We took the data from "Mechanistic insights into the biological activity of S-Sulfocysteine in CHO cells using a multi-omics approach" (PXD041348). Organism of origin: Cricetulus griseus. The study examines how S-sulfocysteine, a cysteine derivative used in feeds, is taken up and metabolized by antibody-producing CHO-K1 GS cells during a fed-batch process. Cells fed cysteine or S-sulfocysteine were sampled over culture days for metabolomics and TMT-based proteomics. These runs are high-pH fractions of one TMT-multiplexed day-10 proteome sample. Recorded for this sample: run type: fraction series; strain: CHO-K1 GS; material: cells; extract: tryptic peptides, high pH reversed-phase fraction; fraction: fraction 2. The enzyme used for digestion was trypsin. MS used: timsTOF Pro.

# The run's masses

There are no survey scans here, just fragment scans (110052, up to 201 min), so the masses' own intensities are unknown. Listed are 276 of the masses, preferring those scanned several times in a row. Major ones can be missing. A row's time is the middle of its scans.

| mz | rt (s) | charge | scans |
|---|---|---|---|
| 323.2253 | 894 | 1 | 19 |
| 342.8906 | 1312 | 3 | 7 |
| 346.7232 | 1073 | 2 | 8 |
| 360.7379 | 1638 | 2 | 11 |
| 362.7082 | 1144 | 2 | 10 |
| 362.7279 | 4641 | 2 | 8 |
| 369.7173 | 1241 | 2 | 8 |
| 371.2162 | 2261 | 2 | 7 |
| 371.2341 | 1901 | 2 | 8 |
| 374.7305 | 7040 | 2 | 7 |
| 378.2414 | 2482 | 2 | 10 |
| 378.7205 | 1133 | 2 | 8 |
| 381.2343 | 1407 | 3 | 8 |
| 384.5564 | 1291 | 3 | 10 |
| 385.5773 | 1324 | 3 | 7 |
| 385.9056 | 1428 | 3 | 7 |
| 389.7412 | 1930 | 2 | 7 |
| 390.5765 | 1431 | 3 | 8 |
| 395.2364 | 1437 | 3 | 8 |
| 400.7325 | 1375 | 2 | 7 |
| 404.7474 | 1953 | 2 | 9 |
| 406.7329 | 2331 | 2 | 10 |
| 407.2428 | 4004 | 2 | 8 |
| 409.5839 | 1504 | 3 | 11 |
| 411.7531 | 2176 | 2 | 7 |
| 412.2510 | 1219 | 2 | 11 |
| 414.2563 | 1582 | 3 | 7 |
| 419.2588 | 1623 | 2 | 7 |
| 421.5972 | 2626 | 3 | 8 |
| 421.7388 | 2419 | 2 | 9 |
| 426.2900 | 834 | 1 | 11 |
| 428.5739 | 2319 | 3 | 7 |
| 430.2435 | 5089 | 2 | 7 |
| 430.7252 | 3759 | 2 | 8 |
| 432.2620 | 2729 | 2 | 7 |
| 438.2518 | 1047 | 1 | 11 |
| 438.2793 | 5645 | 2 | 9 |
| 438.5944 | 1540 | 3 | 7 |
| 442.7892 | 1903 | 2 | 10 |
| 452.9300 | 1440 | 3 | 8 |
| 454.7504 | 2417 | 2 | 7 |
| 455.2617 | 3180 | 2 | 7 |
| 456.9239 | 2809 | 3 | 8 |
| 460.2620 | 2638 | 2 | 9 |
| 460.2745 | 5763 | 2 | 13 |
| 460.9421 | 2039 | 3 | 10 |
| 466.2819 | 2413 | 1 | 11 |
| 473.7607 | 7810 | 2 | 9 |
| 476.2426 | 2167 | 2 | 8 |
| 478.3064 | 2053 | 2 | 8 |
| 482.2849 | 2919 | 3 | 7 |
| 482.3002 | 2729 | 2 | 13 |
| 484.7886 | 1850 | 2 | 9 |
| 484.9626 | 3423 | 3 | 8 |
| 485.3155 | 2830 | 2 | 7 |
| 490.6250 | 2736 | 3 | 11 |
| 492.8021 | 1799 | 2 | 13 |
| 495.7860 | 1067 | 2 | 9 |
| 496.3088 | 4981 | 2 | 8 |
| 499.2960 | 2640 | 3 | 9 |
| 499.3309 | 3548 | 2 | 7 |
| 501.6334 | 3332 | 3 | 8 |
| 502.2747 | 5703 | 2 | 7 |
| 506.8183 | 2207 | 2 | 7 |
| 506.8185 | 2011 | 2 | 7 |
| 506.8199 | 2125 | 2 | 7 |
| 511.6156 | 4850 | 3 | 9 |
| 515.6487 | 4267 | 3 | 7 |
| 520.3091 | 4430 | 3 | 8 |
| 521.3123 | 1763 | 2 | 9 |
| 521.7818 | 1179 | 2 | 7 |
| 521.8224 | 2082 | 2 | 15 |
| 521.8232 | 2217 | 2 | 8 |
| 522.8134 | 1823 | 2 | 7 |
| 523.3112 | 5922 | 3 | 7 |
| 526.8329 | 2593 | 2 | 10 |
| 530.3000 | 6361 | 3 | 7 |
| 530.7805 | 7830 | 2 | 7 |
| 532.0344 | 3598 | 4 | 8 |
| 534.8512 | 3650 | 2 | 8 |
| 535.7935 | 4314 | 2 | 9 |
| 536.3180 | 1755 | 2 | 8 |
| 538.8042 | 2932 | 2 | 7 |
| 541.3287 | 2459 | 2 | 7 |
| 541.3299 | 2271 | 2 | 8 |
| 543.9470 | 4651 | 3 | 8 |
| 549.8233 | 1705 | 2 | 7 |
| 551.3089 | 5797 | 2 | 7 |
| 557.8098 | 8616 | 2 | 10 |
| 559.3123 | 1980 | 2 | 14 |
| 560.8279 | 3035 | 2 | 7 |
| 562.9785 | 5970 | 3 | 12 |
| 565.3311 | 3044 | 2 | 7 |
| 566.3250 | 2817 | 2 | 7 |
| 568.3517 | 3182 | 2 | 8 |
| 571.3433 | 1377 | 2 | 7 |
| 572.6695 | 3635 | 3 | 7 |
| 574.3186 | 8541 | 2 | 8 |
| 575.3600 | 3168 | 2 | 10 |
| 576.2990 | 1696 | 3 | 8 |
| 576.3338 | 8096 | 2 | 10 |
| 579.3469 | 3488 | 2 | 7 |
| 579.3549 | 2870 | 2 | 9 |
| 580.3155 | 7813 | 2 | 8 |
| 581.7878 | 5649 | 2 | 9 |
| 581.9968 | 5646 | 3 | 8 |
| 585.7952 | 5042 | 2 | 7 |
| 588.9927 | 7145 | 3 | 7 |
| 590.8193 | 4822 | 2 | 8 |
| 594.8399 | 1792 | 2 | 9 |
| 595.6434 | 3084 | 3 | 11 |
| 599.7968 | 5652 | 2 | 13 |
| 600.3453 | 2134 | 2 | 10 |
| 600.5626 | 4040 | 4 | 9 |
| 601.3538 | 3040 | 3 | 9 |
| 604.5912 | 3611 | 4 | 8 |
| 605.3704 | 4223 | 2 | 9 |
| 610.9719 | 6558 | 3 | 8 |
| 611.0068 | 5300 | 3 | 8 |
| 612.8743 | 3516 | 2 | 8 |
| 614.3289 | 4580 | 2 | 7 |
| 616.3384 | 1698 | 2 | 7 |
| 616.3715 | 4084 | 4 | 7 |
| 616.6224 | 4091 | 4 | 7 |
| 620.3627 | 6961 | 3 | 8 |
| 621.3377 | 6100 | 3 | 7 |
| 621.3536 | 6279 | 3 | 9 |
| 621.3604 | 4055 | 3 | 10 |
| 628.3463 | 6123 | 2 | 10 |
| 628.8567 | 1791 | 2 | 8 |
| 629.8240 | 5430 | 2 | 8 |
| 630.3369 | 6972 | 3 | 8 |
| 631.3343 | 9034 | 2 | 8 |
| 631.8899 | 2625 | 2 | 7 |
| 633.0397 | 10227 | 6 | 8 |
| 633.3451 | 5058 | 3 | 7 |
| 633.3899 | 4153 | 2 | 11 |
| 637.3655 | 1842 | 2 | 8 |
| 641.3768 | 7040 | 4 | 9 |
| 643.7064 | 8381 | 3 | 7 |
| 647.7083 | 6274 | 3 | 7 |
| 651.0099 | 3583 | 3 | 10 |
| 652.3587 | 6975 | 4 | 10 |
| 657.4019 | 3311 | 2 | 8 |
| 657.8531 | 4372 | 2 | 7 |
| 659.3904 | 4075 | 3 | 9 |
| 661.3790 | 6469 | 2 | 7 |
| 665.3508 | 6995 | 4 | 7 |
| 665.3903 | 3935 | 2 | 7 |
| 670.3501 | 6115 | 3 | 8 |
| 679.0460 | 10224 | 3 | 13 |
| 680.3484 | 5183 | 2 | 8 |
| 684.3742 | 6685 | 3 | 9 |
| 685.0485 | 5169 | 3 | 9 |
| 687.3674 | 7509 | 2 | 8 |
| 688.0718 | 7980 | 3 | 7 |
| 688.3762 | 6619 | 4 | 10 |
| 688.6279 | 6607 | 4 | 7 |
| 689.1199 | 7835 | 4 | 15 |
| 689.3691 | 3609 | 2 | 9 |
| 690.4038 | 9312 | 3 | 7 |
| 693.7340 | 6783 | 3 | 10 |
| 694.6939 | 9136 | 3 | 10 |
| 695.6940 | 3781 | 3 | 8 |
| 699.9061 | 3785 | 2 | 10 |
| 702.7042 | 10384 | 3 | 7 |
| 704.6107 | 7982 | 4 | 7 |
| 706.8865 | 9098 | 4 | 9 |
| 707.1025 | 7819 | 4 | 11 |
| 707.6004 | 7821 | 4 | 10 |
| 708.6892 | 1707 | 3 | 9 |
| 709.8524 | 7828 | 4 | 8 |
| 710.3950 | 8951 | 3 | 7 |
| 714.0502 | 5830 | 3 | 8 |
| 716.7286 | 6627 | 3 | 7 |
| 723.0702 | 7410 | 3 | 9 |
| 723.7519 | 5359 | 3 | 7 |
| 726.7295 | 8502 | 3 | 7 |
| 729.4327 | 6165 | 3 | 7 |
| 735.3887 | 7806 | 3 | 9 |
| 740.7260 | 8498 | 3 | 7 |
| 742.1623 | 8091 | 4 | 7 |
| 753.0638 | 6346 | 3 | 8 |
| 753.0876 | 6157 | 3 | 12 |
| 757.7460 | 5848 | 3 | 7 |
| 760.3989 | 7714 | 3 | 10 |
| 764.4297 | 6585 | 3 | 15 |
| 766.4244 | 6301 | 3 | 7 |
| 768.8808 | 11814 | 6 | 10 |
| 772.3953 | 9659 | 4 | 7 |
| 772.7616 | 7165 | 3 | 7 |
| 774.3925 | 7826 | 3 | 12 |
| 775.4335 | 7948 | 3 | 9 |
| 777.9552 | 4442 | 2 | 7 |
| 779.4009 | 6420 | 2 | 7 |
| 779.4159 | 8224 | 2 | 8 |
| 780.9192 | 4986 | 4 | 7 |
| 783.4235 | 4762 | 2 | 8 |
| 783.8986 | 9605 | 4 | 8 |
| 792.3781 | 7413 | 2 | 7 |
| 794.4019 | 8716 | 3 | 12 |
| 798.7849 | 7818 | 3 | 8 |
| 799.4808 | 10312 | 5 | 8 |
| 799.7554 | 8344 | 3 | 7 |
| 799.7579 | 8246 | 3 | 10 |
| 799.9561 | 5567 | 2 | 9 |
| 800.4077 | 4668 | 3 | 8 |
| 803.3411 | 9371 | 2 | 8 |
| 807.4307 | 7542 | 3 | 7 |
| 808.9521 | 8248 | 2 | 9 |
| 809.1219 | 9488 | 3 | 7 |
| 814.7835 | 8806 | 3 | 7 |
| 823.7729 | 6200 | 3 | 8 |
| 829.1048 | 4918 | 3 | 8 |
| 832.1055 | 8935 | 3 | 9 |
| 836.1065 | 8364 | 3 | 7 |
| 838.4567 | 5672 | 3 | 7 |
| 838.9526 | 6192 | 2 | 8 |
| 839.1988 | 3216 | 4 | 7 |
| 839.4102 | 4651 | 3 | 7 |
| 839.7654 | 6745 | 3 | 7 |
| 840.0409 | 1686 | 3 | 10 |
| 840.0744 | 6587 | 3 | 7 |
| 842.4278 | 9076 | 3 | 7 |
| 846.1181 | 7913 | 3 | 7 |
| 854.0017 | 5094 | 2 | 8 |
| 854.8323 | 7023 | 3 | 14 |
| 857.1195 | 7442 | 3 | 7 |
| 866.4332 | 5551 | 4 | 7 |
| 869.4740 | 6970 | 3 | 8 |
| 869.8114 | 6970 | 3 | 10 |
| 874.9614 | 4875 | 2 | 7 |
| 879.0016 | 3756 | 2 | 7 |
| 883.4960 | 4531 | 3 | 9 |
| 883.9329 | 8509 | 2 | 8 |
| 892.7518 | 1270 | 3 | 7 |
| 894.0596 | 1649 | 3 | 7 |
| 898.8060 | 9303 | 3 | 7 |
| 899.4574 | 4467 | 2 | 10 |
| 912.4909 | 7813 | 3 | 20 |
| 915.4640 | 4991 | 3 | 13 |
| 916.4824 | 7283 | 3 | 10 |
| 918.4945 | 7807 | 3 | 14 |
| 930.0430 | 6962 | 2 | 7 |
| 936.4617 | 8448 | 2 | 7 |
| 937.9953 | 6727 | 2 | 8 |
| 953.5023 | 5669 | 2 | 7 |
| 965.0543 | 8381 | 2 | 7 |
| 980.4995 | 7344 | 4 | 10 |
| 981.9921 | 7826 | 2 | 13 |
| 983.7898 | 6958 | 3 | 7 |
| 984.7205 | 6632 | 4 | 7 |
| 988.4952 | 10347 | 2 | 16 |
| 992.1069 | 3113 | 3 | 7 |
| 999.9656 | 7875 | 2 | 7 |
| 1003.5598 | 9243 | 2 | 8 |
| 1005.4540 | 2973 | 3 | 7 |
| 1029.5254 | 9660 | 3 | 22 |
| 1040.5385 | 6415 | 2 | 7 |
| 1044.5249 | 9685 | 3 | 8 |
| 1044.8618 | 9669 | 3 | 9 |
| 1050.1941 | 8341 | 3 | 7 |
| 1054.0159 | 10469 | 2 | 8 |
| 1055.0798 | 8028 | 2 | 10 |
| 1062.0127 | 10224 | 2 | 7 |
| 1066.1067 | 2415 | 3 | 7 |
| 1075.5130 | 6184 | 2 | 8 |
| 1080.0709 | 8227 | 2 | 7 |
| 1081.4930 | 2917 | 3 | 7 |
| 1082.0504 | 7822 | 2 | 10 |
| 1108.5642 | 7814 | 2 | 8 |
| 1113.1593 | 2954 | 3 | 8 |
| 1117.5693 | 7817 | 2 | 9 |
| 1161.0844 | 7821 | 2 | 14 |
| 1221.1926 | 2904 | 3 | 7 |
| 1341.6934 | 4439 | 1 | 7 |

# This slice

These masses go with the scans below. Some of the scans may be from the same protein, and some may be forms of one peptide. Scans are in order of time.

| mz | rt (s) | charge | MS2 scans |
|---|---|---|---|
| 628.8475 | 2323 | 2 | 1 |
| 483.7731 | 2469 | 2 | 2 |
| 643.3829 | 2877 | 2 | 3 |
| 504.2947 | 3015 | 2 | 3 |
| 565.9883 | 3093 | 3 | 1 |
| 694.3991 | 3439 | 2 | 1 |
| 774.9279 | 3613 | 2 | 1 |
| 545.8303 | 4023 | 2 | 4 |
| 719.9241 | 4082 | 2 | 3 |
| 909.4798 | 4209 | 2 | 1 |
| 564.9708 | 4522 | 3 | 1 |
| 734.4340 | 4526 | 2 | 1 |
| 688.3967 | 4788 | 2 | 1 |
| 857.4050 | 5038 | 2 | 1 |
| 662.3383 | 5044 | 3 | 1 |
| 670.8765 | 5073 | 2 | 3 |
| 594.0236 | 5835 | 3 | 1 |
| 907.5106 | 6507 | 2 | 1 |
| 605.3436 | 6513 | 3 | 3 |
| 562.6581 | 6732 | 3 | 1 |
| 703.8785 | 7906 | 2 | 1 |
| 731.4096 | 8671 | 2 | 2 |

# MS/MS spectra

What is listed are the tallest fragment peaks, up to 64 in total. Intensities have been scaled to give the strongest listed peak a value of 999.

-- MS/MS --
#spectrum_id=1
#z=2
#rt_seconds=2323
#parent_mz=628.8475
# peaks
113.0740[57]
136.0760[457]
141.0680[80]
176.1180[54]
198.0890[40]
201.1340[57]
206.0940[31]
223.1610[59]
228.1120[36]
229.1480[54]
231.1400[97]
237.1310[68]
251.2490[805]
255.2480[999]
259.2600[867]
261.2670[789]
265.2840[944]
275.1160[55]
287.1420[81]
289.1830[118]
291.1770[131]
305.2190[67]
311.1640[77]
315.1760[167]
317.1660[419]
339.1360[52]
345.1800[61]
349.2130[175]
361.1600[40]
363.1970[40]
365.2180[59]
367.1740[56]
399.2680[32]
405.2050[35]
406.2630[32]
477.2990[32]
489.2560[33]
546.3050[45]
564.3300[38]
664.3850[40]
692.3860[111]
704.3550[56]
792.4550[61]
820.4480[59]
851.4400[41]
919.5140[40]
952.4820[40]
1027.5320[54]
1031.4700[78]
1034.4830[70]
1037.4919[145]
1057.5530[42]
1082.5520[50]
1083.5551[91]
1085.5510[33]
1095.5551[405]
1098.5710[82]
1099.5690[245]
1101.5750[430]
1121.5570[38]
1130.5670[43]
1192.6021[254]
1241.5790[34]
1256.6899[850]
Proposed peptide: [TMTpro]-TASQQVYR
Probability: 90%
Protein: Zona occludens protein 1 (Tjp1, A0A8C2QDQ7)
Matched peaks: [(851.4400, "y7"), (406.2630, "b1"), (477.2990, "b2"), (564.3300, "b3"), (692.3860, "b4"), (820.4480, "b5"), (919.5140, "b6"), (792.4550, "a5"), (1256.6899, "p"), (136.0760, "immonium Y")]

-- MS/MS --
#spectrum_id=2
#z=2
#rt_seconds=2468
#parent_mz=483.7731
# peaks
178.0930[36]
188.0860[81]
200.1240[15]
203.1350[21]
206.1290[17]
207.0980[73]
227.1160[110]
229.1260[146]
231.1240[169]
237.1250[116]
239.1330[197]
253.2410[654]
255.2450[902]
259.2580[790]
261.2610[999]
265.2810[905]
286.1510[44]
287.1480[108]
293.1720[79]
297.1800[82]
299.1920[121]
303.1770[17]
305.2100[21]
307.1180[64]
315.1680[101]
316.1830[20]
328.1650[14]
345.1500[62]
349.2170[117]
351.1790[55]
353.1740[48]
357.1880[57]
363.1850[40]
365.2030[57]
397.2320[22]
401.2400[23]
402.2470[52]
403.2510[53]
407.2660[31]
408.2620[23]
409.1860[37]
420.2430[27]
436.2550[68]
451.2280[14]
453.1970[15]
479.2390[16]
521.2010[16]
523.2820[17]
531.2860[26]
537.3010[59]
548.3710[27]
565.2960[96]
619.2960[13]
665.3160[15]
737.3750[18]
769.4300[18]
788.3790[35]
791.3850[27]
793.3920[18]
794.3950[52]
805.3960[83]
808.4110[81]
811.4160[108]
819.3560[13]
Proposed peptide: unassigned

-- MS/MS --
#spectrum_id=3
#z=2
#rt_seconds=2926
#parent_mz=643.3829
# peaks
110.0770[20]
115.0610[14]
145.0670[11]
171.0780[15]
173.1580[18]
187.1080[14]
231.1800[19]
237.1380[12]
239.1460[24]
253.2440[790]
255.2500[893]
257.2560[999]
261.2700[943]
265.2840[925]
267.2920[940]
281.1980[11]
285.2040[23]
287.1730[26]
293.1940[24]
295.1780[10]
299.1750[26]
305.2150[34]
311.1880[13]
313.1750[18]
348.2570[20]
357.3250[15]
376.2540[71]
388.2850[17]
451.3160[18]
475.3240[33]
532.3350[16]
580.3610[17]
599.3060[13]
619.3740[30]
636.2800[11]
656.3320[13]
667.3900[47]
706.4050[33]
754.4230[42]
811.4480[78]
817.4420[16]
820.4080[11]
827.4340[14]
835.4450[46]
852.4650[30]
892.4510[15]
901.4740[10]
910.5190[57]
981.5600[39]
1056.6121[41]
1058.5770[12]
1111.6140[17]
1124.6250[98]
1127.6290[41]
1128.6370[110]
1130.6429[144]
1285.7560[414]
Proposed peptide: [TMTpro]-AVGSSEK[TMTpro]
Probability: 90%
Protein: Antigen peptide transporter 1 (Tap2, G3HQS9)
Matched peaks: [(451.3160, "y1"), (580.3610, "y2"), (667.3900, "y3"), (754.4230, "y4"), (811.4480, "y5"), (910.5190, "y6"), (376.2540, "b1"), (475.3240, "b2"), (532.3350, "b3"), (619.3740, "b4"), (706.4050, "b5"), (835.4450, "b6"), (817.4420, "b6-H2O"), (348.2570, "a1"), (1285.7560, "p"), (305.2150, "whole tag")]

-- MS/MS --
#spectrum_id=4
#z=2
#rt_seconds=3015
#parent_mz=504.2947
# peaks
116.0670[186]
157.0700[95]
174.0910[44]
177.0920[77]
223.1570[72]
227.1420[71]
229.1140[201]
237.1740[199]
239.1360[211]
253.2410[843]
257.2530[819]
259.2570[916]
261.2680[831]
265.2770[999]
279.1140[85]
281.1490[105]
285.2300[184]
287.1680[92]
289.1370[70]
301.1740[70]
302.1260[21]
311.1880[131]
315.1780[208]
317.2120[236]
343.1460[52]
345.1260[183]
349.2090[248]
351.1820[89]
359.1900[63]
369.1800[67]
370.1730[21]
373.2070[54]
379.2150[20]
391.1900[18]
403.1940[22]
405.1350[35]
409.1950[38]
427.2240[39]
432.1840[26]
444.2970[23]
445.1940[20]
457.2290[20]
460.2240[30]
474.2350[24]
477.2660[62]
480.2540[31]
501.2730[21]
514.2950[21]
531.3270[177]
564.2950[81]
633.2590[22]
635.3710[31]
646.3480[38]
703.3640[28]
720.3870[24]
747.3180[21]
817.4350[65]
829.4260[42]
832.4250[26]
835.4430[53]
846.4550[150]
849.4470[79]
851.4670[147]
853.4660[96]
Proposed peptide: [TMTpro]-GDSVGLR
Probability: 90%
Protein: Zona occludens protein 1 (Tjp1, A0A8C2QDQ7)
Matched peaks: [(444.2970, "y4"), (531.3270, "y5"), (646.3480, "y6"), (477.2660, "b2"), (564.2950, "b3"), (720.3870, "b5"), (514.2950, "y5-NH3")]

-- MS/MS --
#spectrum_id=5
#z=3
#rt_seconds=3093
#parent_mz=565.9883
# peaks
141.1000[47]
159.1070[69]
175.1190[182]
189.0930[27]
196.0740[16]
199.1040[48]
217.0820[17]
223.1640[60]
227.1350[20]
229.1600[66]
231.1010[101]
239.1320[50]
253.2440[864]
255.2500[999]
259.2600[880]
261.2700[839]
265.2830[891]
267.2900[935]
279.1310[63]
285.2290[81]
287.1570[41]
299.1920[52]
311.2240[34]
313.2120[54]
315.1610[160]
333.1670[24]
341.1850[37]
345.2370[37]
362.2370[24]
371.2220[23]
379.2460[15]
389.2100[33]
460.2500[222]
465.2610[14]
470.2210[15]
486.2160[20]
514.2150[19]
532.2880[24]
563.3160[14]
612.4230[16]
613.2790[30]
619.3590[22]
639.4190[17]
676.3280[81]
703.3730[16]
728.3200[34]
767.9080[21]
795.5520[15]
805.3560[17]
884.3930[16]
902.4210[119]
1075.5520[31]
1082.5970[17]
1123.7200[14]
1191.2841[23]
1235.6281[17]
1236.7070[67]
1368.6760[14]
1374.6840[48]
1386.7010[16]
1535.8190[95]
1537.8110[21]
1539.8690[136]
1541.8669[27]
Proposed peptide: [TMTpro]-GK[TMTpro]PETDAVDR
Probability: 90%
Protein: Zona occludens protein 1 (Tjp1, A0A8C2QDQ7)
Matched peaks: [(175.1190, "y1"), (389.2100, "y3"), (460.2500, "y4"), (676.3280, "y6"), (805.3560, "y7"), (902.4210, "y8"), (362.2370, "b1"), (1236.7070, "b6")]

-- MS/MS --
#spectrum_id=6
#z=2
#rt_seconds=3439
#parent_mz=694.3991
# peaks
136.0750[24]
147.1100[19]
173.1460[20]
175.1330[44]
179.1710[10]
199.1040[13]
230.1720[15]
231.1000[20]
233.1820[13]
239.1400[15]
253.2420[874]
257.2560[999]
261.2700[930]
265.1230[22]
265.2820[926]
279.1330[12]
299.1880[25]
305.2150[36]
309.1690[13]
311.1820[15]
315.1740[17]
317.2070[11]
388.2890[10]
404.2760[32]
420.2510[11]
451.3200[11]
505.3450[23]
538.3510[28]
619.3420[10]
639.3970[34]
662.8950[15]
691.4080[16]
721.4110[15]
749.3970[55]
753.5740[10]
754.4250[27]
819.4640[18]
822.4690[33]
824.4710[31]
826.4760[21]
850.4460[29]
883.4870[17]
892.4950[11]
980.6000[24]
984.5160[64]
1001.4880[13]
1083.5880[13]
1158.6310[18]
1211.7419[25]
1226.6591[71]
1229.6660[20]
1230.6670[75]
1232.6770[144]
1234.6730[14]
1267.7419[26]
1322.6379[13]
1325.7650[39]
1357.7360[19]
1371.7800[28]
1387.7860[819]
Proposed peptide: [TMTpro]-VTEDTSK[TMTpro]
Probability: 90%
Protein: Antigen peptide transporter 1 (Tap2, G3HQS9)
Matched peaks: [(451.3200, "y1"), (538.3510, "y2"), (639.3970, "y3"), (754.4250, "y4"), (984.5160, "y6"), (749.3970, "b4"), (850.4460, "b5"), (1387.7860, "p"), (305.2150, "whole tag")]

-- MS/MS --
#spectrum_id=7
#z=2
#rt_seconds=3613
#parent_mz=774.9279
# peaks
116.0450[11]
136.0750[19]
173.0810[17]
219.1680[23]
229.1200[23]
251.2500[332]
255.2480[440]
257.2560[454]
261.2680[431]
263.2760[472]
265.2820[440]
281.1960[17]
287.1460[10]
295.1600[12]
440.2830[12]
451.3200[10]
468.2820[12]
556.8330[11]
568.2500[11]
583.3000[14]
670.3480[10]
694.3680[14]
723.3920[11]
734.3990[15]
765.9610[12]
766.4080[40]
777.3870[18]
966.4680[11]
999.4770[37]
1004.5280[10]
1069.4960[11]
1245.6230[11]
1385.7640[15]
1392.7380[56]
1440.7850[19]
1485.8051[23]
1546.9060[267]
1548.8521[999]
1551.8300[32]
Proposed peptide: [TMTpro]-YDSSNQVK[TMTpro]
Probability: 90%
Protein: Methyl-CpG-binding domain protein 3 isoform X3 (Mbd3, A0A9J7G3E0)
Matched peaks: [(451.3200, "y1"), (468.2820, "b1"), (583.3000, "b2"), (670.3480, "b3"), (999.4770, "b6"), (440.2830, "a1"), (766.4080, "p-NH3²⁺"), (1548.8521, "p"), (136.0750, "immonium Y")]

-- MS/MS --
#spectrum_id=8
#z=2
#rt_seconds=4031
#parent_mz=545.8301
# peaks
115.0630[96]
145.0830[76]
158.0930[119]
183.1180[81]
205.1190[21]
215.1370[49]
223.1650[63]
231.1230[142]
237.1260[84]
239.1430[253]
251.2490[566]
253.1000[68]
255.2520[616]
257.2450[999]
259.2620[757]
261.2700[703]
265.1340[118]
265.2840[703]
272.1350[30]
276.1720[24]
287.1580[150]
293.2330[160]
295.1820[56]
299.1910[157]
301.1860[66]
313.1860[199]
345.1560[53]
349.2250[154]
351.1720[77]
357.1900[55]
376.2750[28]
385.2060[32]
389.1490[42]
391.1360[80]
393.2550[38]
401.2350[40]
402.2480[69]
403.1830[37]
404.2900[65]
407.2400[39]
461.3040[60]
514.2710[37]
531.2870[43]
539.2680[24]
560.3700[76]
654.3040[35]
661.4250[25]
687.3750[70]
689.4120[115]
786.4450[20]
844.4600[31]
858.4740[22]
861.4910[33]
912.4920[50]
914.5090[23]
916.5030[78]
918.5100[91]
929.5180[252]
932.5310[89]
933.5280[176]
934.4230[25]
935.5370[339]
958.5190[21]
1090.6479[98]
Proposed peptide: [TMTpro]-VGVEINR
Probability: 90%
Protein: SEC23-interacting protein isoform X1 (Sec23ip, A0A8C2MIY7)
Matched peaks: [(402.2480, "y3"), (531.2870, "y4"), (687.3750, "y6"), (461.3040, "b2"), (560.3700, "b3"), (689.4120, "b4"), (158.0930, "y1-NH3"), (272.1350, "y2-NH3"), (1090.6479, "p")]

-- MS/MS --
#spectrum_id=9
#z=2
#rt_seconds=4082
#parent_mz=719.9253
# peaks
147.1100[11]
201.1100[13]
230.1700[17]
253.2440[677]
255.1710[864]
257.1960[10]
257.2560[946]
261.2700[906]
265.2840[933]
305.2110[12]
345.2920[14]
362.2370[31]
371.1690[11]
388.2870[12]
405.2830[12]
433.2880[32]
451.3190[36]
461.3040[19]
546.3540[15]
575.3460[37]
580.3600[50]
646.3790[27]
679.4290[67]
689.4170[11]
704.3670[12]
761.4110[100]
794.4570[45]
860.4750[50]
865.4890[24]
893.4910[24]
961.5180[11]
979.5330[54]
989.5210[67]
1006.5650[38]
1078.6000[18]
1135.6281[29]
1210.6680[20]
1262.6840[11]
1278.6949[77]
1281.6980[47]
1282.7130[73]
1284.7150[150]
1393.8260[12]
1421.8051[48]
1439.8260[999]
Proposed peptide: [TMTpro]-QIPEESK[TMTpro]
Probability: 90%
Protein: SEC23-interacting protein isoform X1 (Sec23ip, A0A8C2MIY7)
Matched peaks: [(451.3190, "y1"), (893.4910, "y5"), (1006.5650, "y6"), (546.3540, "b2"), (405.2830, "a1")]

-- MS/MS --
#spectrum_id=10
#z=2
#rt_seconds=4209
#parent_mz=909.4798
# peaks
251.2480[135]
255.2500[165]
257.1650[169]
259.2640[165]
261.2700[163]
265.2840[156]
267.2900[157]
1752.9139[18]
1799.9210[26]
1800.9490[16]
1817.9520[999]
Proposed peptide: [TMTpro]-SFANEEGEAQK[TMTpro]
Probability: 60%
Protein: Antigen peptide transporter 1 (Tap2, G3HQS9), if the peptide is right
Matched peaks: [(1817.9520, "p")]

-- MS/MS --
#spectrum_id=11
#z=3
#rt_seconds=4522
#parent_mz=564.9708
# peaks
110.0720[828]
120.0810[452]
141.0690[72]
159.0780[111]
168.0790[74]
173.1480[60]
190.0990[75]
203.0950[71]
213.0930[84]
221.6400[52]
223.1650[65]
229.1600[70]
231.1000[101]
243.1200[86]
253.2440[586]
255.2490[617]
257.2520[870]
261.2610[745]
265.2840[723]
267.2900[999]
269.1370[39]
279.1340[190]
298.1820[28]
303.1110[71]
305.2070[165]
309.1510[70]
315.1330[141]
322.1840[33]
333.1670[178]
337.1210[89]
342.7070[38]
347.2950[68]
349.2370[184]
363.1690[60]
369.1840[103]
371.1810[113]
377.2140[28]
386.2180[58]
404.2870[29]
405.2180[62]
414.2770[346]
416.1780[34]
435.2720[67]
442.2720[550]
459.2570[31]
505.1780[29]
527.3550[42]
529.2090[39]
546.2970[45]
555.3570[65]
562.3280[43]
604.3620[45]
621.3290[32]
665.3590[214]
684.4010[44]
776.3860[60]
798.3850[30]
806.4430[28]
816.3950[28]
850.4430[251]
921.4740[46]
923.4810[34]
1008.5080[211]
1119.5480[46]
Proposed peptide: [TMTpro]-HLESAGQTEIFR picked at isotope +1
Probability: 99%
Protein: Spermatogenesis-defective protein 39 homolog (Vipas39, G3H639)
Matched peaks: [(322.1840, "y2"), (435.2720, "y3"), (665.3590, "y5"), (850.4430, "y7"), (921.4740, "y8"), (1008.5080, "y9"), (442.2720, "b1"), (221.6400, "b1²⁺"), (555.3570, "b2"), (684.4010, "b3"), (342.7070, "b3²⁺"), (386.2180, "b4²⁺"), (546.2970, "y4-H2O"), (776.3860, "y6-NH3"), (1119.5480, "y10-H2O"), (377.2140, "b4-H2O²⁺"), (414.2770, "a1"), (527.3550, "a2"), (416.1780, "int. GQTE"), (110.0720, "immonium H"), (120.0810, "immonium F")]

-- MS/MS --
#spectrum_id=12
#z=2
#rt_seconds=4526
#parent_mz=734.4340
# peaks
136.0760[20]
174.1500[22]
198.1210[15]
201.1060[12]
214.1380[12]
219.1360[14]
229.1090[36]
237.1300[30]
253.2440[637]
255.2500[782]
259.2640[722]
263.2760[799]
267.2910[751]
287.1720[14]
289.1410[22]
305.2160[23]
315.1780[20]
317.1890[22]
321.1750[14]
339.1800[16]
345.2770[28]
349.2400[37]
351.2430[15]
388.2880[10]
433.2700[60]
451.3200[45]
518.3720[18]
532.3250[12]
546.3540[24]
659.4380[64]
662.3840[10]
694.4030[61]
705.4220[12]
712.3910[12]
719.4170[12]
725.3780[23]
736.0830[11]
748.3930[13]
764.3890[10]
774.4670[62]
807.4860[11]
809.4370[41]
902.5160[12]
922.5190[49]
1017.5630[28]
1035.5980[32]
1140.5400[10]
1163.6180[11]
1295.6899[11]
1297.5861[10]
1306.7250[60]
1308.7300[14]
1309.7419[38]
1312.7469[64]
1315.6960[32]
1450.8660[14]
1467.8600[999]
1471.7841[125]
Proposed peptide: [TMTpro]-QIIDQDK[TMTpro]
Probability: 90%
Protein: Zona occludens protein 1 (Tjp1, A0A8C2QDQ7)
Matched peaks: [(451.3200, "y1"), (694.4030, "y3"), (809.4370, "y4"), (922.5190, "y5"), (1035.5980, "y6"), (433.2700, "b1"), (546.3540, "b2"), (659.4380, "b3"), (774.4670, "b4"), (902.5160, "b5"), (1017.5630, "b6"), (518.3720, "a2"), (1467.8600, "p"), (305.2160, "whole tag")]

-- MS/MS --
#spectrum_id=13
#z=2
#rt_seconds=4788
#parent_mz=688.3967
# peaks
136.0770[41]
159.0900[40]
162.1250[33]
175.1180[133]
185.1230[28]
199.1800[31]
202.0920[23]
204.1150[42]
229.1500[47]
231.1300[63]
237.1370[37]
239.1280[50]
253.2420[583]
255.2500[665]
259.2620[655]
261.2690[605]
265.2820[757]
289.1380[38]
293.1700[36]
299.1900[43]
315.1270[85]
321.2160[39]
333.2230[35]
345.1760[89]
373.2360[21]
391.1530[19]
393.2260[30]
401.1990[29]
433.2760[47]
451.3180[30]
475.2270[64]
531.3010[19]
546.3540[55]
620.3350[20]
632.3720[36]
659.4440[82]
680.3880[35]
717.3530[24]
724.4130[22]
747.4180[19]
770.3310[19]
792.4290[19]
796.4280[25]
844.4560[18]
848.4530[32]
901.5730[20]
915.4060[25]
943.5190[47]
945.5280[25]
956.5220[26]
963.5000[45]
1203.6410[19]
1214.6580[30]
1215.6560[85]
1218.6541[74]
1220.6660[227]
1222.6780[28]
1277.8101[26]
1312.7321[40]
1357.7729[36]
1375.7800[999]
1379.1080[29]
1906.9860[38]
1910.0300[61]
Proposed peptide: [TMTpro]-QIIIEANDR
Probability: 90%
Protein: Spermatogenesis-defective protein 39 homolog (Vipas39, G3H639)
Matched peaks: [(175.1180, "y1"), (475.2270, "y4"), (717.3530, "y6"), (943.5190, "y8"), (433.2760, "b1"), (546.3540, "b2"), (659.4440, "b3"), (901.5730, "b5"), (1375.7800, "p")]

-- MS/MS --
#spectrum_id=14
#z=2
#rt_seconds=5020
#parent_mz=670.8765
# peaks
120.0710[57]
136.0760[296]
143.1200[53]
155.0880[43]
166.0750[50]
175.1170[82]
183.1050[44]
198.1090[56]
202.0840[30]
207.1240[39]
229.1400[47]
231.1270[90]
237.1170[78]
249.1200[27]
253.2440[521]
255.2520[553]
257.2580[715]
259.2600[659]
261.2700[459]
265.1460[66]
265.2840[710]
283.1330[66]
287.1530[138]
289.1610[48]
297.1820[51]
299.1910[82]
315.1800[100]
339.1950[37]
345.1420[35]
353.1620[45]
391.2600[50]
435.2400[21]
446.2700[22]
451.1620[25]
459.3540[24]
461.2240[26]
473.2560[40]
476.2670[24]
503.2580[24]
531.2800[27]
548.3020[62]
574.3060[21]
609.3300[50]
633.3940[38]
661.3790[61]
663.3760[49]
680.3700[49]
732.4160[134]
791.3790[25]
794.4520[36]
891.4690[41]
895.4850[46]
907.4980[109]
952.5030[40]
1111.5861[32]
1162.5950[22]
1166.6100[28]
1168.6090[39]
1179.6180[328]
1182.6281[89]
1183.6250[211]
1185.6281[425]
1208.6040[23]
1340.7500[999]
Proposed peptide: [TMTpro]-ENIAYGLTR
Probability: 90%
Protein: Antigen peptide transporter 1 (Tap2, G3HQS9)
Matched peaks: [(175.1170, "y1"), (446.2700, "y4"), (609.3300, "y5"), (680.3700, "y6"), (907.4980, "y8"), (548.3020, "b2"), (661.3790, "b3"), (732.4160, "b4"), (895.4850, "b5"), (952.5030, "b6"), (531.2800, "b2-NH3"), (633.3940, "a3"), (1340.7500, "p"), (136.0760, "immonium Y")]

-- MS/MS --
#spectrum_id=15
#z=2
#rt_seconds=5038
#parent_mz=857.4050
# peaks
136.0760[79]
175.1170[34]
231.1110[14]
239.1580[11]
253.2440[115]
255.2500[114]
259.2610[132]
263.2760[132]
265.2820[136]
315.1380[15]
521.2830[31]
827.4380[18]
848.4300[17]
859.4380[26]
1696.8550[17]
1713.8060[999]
Proposed peptide: [TMTpro]-YDSSSYADQFAR
Probability: 60%
Protein: Zona occludens protein 1 (Tjp1, A0A8C2QDQ7), if the peptide is right
Matched peaks: [(175.1170, "y1"), (521.2830, "y4"), (1713.8060, "p"), (136.0760, "immonium Y")]

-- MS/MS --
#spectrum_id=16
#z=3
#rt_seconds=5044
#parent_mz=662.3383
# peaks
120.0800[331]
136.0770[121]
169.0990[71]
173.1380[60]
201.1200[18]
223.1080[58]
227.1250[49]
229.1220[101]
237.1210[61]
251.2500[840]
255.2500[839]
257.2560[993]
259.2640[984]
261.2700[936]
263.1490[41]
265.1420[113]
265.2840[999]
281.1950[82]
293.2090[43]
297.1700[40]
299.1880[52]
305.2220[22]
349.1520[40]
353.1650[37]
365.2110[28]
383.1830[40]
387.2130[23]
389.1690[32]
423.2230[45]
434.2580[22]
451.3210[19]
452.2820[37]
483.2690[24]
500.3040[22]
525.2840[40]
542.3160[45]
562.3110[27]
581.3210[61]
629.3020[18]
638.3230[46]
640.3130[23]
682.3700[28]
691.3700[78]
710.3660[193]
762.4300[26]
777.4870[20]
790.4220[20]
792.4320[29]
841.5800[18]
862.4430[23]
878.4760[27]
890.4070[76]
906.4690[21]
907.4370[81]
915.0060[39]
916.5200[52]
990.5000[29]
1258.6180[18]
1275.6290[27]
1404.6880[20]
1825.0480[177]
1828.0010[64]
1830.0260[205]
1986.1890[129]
Proposed peptide: [TMTpro]-FEEPASLSYDNRPR
Probability: 90%
Protein: Zona occludens protein 1 (Tjp1, A0A8C2QDQ7)
Matched peaks: [(542.3160, "y4"), (907.4370, "y7"), (1275.6290, "y11"), (638.3230, "y11²⁺"), (1404.6880, "y12"), (452.2820, "b1"), (581.3210, "b2"), (710.3660, "b3"), (525.2840, "y4-NH3"), (263.1490, "y4-NH3²⁺"), (640.3130, "y5-NH3"), (890.4070, "y7-NH3"), (1258.6180, "y11-NH3"), (682.3700, "a3"), (120.0800, "immonium F"), (136.0770, "immonium Y")]

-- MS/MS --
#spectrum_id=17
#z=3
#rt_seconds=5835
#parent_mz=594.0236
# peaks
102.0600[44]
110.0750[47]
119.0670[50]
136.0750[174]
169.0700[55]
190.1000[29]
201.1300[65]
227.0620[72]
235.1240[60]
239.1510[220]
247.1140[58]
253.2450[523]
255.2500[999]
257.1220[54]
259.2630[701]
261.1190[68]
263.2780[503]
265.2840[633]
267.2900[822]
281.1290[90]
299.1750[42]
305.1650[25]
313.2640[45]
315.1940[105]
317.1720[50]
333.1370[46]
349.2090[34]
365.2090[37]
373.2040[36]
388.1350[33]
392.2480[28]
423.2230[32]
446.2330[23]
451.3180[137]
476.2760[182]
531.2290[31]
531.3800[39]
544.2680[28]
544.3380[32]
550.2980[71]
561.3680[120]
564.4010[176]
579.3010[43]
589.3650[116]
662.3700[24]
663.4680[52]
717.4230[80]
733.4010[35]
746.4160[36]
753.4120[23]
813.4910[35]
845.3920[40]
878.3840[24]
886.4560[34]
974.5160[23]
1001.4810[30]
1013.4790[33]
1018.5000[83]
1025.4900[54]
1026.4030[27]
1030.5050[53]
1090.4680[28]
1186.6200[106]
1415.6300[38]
Proposed peptide: [TMTpro]-GNIQEGDVVLK[TMTpro]
Probability: 80%
Protein: Zona occludens protein 1 (Tjp1, A0A8C2QDQ7), if the peptide is right
Matched peaks: [(451.3180, "y1"), (564.4010, "y2"), (663.4680, "y3"), (476.2760, "b2"), (589.3650, "b3"), (717.4230, "b4"), (1018.5000, "b7"), (886.4560, "b6-NH3"), (1001.4810, "b7-NH3"), (561.3680, "a3")]

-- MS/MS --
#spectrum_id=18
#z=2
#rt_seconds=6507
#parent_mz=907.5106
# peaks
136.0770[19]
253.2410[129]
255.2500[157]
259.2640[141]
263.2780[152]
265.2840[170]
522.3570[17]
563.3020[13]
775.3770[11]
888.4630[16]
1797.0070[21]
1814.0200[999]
Proposed peptide: [TMTpro]-EEPDIYQIAK[TMTpro]
Probability: 90%
Protein: Zona occludens protein 1 (Tjp1, A0A8C2QDQ7)
Matched peaks: [(522.3570, "y2"), (563.3020, "b2"), (775.3770, "b4"), (888.4630, "b5"), (1814.0200, "p"), (136.0770, "immonium Y")]

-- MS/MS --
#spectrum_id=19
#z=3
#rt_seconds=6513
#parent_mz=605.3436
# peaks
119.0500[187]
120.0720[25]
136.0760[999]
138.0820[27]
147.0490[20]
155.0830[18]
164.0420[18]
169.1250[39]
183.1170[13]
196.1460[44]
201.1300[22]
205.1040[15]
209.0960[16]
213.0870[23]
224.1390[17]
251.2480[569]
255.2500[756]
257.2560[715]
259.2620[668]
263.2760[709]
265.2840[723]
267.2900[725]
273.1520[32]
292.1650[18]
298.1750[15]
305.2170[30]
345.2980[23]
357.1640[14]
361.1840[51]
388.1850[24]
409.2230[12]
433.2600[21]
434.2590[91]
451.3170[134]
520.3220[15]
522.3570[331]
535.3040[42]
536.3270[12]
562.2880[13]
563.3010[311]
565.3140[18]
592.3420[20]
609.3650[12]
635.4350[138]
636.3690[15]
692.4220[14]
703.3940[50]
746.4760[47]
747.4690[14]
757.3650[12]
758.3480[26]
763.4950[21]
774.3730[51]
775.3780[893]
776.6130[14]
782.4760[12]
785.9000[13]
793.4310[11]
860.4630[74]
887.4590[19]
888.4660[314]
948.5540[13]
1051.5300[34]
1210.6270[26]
The same neutral mass as scan 18, in a different charge state and at about the same time. The peaks in common include that scan's b2, b4, b5 and y2.
Proposed peptide: [TMTpro]-EEPDIYQIAK[TMTpro]
Probability: 99%
Protein: Zona occludens protein 1 (Tjp1, A0A8C2QDQ7)
Matched peaks: [(451.3170, "y1"), (522.3570, "y2"), (635.4350, "y3"), (763.4950, "y4"), (520.3220, "y6²⁺"), (434.2590, "b1"), (563.3010, "b2"), (775.3780, "b4"), (888.4660, "b5"), (1051.5300, "b6"), (746.4760, "y4-NH3"), (757.3650, "b4-H2O"), (535.3040, "a2"), (860.4630, "a5"), (136.0760, "immonium Y")]

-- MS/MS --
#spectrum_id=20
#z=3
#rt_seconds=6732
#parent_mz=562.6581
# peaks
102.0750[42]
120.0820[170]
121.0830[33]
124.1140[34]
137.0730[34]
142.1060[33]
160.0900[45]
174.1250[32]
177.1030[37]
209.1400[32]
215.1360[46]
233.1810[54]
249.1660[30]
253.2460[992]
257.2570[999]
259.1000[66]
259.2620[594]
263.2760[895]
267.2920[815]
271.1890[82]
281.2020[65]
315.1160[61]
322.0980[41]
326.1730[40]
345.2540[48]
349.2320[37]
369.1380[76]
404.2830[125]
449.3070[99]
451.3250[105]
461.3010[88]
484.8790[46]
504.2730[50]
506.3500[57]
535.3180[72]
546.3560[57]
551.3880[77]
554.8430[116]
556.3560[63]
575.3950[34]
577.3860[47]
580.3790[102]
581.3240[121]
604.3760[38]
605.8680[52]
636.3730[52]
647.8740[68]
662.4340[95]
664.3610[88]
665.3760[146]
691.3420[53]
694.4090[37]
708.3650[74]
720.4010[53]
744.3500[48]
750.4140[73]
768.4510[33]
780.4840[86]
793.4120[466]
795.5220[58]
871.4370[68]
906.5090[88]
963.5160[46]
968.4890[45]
Proposed peptide: [TMTpro]-VMEEITVEK[TMTpro]
Probability: 90%
Protein: Zona occludens protein 1 (Tjp1, A0A8C2QDQ7)
Matched peaks: [(451.3250, "y1"), (780.4840, "y4"), (404.2830, "b1"), (535.3180, "b2"), (664.3610, "b3"), (793.4120, "b4"), (906.5090, "b5"), (636.3730, "a3")]

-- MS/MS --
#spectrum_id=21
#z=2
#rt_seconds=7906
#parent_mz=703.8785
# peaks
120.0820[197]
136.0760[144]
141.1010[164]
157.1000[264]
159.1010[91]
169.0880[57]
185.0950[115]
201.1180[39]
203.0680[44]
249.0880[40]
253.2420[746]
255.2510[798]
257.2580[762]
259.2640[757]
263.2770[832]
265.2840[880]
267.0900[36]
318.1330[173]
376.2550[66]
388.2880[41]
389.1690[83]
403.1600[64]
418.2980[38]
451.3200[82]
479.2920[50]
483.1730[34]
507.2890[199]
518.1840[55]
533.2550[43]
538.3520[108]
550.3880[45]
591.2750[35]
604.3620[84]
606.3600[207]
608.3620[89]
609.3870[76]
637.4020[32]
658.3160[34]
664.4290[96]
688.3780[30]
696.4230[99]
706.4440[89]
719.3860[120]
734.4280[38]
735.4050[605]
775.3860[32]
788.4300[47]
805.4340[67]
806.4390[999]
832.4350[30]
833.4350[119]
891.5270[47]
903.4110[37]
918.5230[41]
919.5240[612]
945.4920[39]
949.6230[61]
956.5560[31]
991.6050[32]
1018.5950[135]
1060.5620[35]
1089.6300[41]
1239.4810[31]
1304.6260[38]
Proposed peptide: [TMTpro]-AMVEALVAPSD
Probability: 99%
Protein: Antigen peptide transporter 1 (Tap2, G3HQS9)
Matched peaks: [(318.1330, "y3"), (389.1690, "y4"), (376.2550, "b1"), (507.2890, "b2"), (606.3600, "b3"), (735.4050, "b4"), (806.4390, "b5"), (919.5240, "b6"), (1018.5950, "b7"), (1089.6300, "b8"), (203.0680, "y2-H2O"), (788.4300, "b5-H2O"), (479.2920, "a2"), (891.5270, "a6")]

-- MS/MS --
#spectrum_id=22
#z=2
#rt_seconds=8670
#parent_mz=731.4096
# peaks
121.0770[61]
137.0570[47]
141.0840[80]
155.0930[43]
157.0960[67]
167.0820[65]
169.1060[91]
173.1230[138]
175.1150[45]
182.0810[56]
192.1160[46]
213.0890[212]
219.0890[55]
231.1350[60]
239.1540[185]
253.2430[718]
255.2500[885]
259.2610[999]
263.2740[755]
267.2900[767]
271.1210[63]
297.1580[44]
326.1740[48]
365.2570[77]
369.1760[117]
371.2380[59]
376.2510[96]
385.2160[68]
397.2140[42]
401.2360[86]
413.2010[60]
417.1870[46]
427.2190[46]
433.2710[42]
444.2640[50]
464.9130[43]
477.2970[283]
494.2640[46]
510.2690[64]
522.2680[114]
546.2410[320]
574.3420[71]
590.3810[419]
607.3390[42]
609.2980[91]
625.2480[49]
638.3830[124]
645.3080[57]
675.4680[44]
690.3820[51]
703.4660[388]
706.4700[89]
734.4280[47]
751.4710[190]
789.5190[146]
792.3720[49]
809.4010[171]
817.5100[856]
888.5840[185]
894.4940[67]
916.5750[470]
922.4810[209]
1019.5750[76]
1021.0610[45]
Proposed peptide: [TMTpro]-ATLLNVPDLSD
Probability: 99%
Protein: Zona occludens protein 1 (Tjp1, A0A8C2QDQ7)
Matched peaks: [(546.2410, "y5"), (645.3080, "y6"), (376.2510, "b1"), (477.2970, "b2"), (590.3810, "b3"), (703.4660, "b4"), (817.5100, "b5"), (916.5750, "b6"), (675.4680, "a4"), (789.5190, "a5"), (888.5840, "a6"), (413.2010, "int. PDLS")]

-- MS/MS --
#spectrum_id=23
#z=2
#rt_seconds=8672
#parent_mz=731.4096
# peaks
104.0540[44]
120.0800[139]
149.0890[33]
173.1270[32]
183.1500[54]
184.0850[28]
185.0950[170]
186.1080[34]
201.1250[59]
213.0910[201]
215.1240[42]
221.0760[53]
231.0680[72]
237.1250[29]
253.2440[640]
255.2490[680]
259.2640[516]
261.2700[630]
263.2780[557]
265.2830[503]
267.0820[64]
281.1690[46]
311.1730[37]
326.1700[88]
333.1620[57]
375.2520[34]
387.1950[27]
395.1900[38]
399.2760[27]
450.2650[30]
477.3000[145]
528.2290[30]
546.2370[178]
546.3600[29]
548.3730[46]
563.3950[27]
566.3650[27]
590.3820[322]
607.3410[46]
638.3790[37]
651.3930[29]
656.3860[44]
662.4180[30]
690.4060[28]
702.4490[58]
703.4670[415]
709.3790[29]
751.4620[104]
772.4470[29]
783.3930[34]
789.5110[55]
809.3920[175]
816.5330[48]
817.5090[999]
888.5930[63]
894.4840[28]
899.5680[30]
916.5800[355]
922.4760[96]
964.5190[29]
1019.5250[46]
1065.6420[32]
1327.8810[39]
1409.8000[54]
The same precursor as scan 22 and at about the same time. Shared peaks include scan 22's b2, b3, b4, b5, b6 and y5.
Proposed peptide: [TMTpro]-ATLLNVPDLSD
Probability: 99%
Protein: Zona occludens protein 1 (Tjp1, A0A8C2QDQ7)
Matched peaks: [(221.0760, "y2"), (546.2370, "y5"), (477.3000, "b2"), (590.3820, "b3"), (703.4670, "b4"), (817.5090, "b5"), (916.5800, "b6"), (528.2290, "y5-H2O"), (789.5110, "a5"), (311.1730, "int. NVP"), (326.1700, "int. PDL")]

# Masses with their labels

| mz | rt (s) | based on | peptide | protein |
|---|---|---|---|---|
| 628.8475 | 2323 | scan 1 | [TMTpro]-TASQQVYR | Tjp1 |
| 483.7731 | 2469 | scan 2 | unassigned | - |
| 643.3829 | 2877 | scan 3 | [TMTpro]-AVGSSEK[TMTpro] | Tap2 |
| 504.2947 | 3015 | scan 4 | [TMTpro]-GDSVGLR | Tjp1 |
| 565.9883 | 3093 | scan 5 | [TMTpro]-GK[TMTpro]PETDAVDR | Tjp1 |
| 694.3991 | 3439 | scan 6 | [TMTpro]-VTEDTSK[TMTpro] | Tap2 |
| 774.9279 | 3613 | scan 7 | [TMTpro]-YDSSNQVK[TMTpro] | Mbd3 |
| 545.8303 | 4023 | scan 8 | [TMTpro]-VGVEINR | Sec23ip |
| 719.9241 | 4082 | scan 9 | [TMTpro]-QIPEESK[TMTpro] | Sec23ip |
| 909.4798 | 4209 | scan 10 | [TMTpro]-SFANEEGEAQK[TMTpro] (uncertain) | Tap2, if the peptide is right |
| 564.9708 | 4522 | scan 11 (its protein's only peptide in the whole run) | [TMTpro]-HLESAGQTEIFR picked at isotope +1 | Vipas39 (rests on one peptide) |
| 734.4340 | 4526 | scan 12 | [TMTpro]-QIIDQDK[TMTpro] | Tjp1 |
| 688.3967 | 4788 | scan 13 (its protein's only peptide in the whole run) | [TMTpro]-QIIIEANDR | Vipas39 (rests on one peptide) |
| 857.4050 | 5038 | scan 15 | [TMTpro]-YDSSSYADQFAR (uncertain) | Tjp1, if the peptide is right |
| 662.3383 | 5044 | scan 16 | [TMTpro]-FEEPASLSYDNRPR | Tjp1 |
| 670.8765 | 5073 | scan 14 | [TMTpro]-ENIAYGLTR | Tap2 |
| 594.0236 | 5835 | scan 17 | [TMTpro]-GNIQEGDVVLK[TMTpro] (uncertain) | Tjp1, if the peptide is right |
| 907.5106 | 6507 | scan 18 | [TMTpro]-EEPDIYQIAK[TMTpro] | Tjp1 |
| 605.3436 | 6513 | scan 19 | [TMTpro]-EEPDIYQIAK[TMTpro] | Tjp1 |
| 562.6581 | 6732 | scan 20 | [TMTpro]-VMEEITVEK[TMTpro] | Tjp1 |
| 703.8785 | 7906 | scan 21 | [TMTpro]-AMVEALVAPSD | Tap2 |
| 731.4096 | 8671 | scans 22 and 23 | [TMTpro]-ATLLNVPDLSD | Tjp1 |

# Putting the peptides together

- Scans 1, 4, 5, 12, 16, 18, 19, 20, 22 and 23: 8 peptides of Zona occludens protein 1 (Tjp1, A0A8C2QDQ7). These scans cover residues 266-276, 366-374, 430-436, 664-673, 696-702, 917-924, 1052-1065 and 1322-1331 of its 1686 residues. Scans 15 and 17 may belong here too.
- Scans 3, 6, 14 and 21: 4 peptides of Antigen peptide transporter 1 (Tap2, G3HQS9). These scans cover residues 264-270, 447-453, 573-581 and 715-725 of its 725 residues. Scan 10 may belong here too.
- Scans 8 and 9: 2 peptides of SEC23-interacting protein isoform X1 (Sec23ip, A0A8C2MIY7). These scans cover residues 552-558 and 621-627 of its 996 residues.
- Scans 11 and 13: 2 peptides of Spermatogenesis-defective protein 39 homolog (Vipas39, G3H639). These scans cover residues 298-318 of its 491 residues.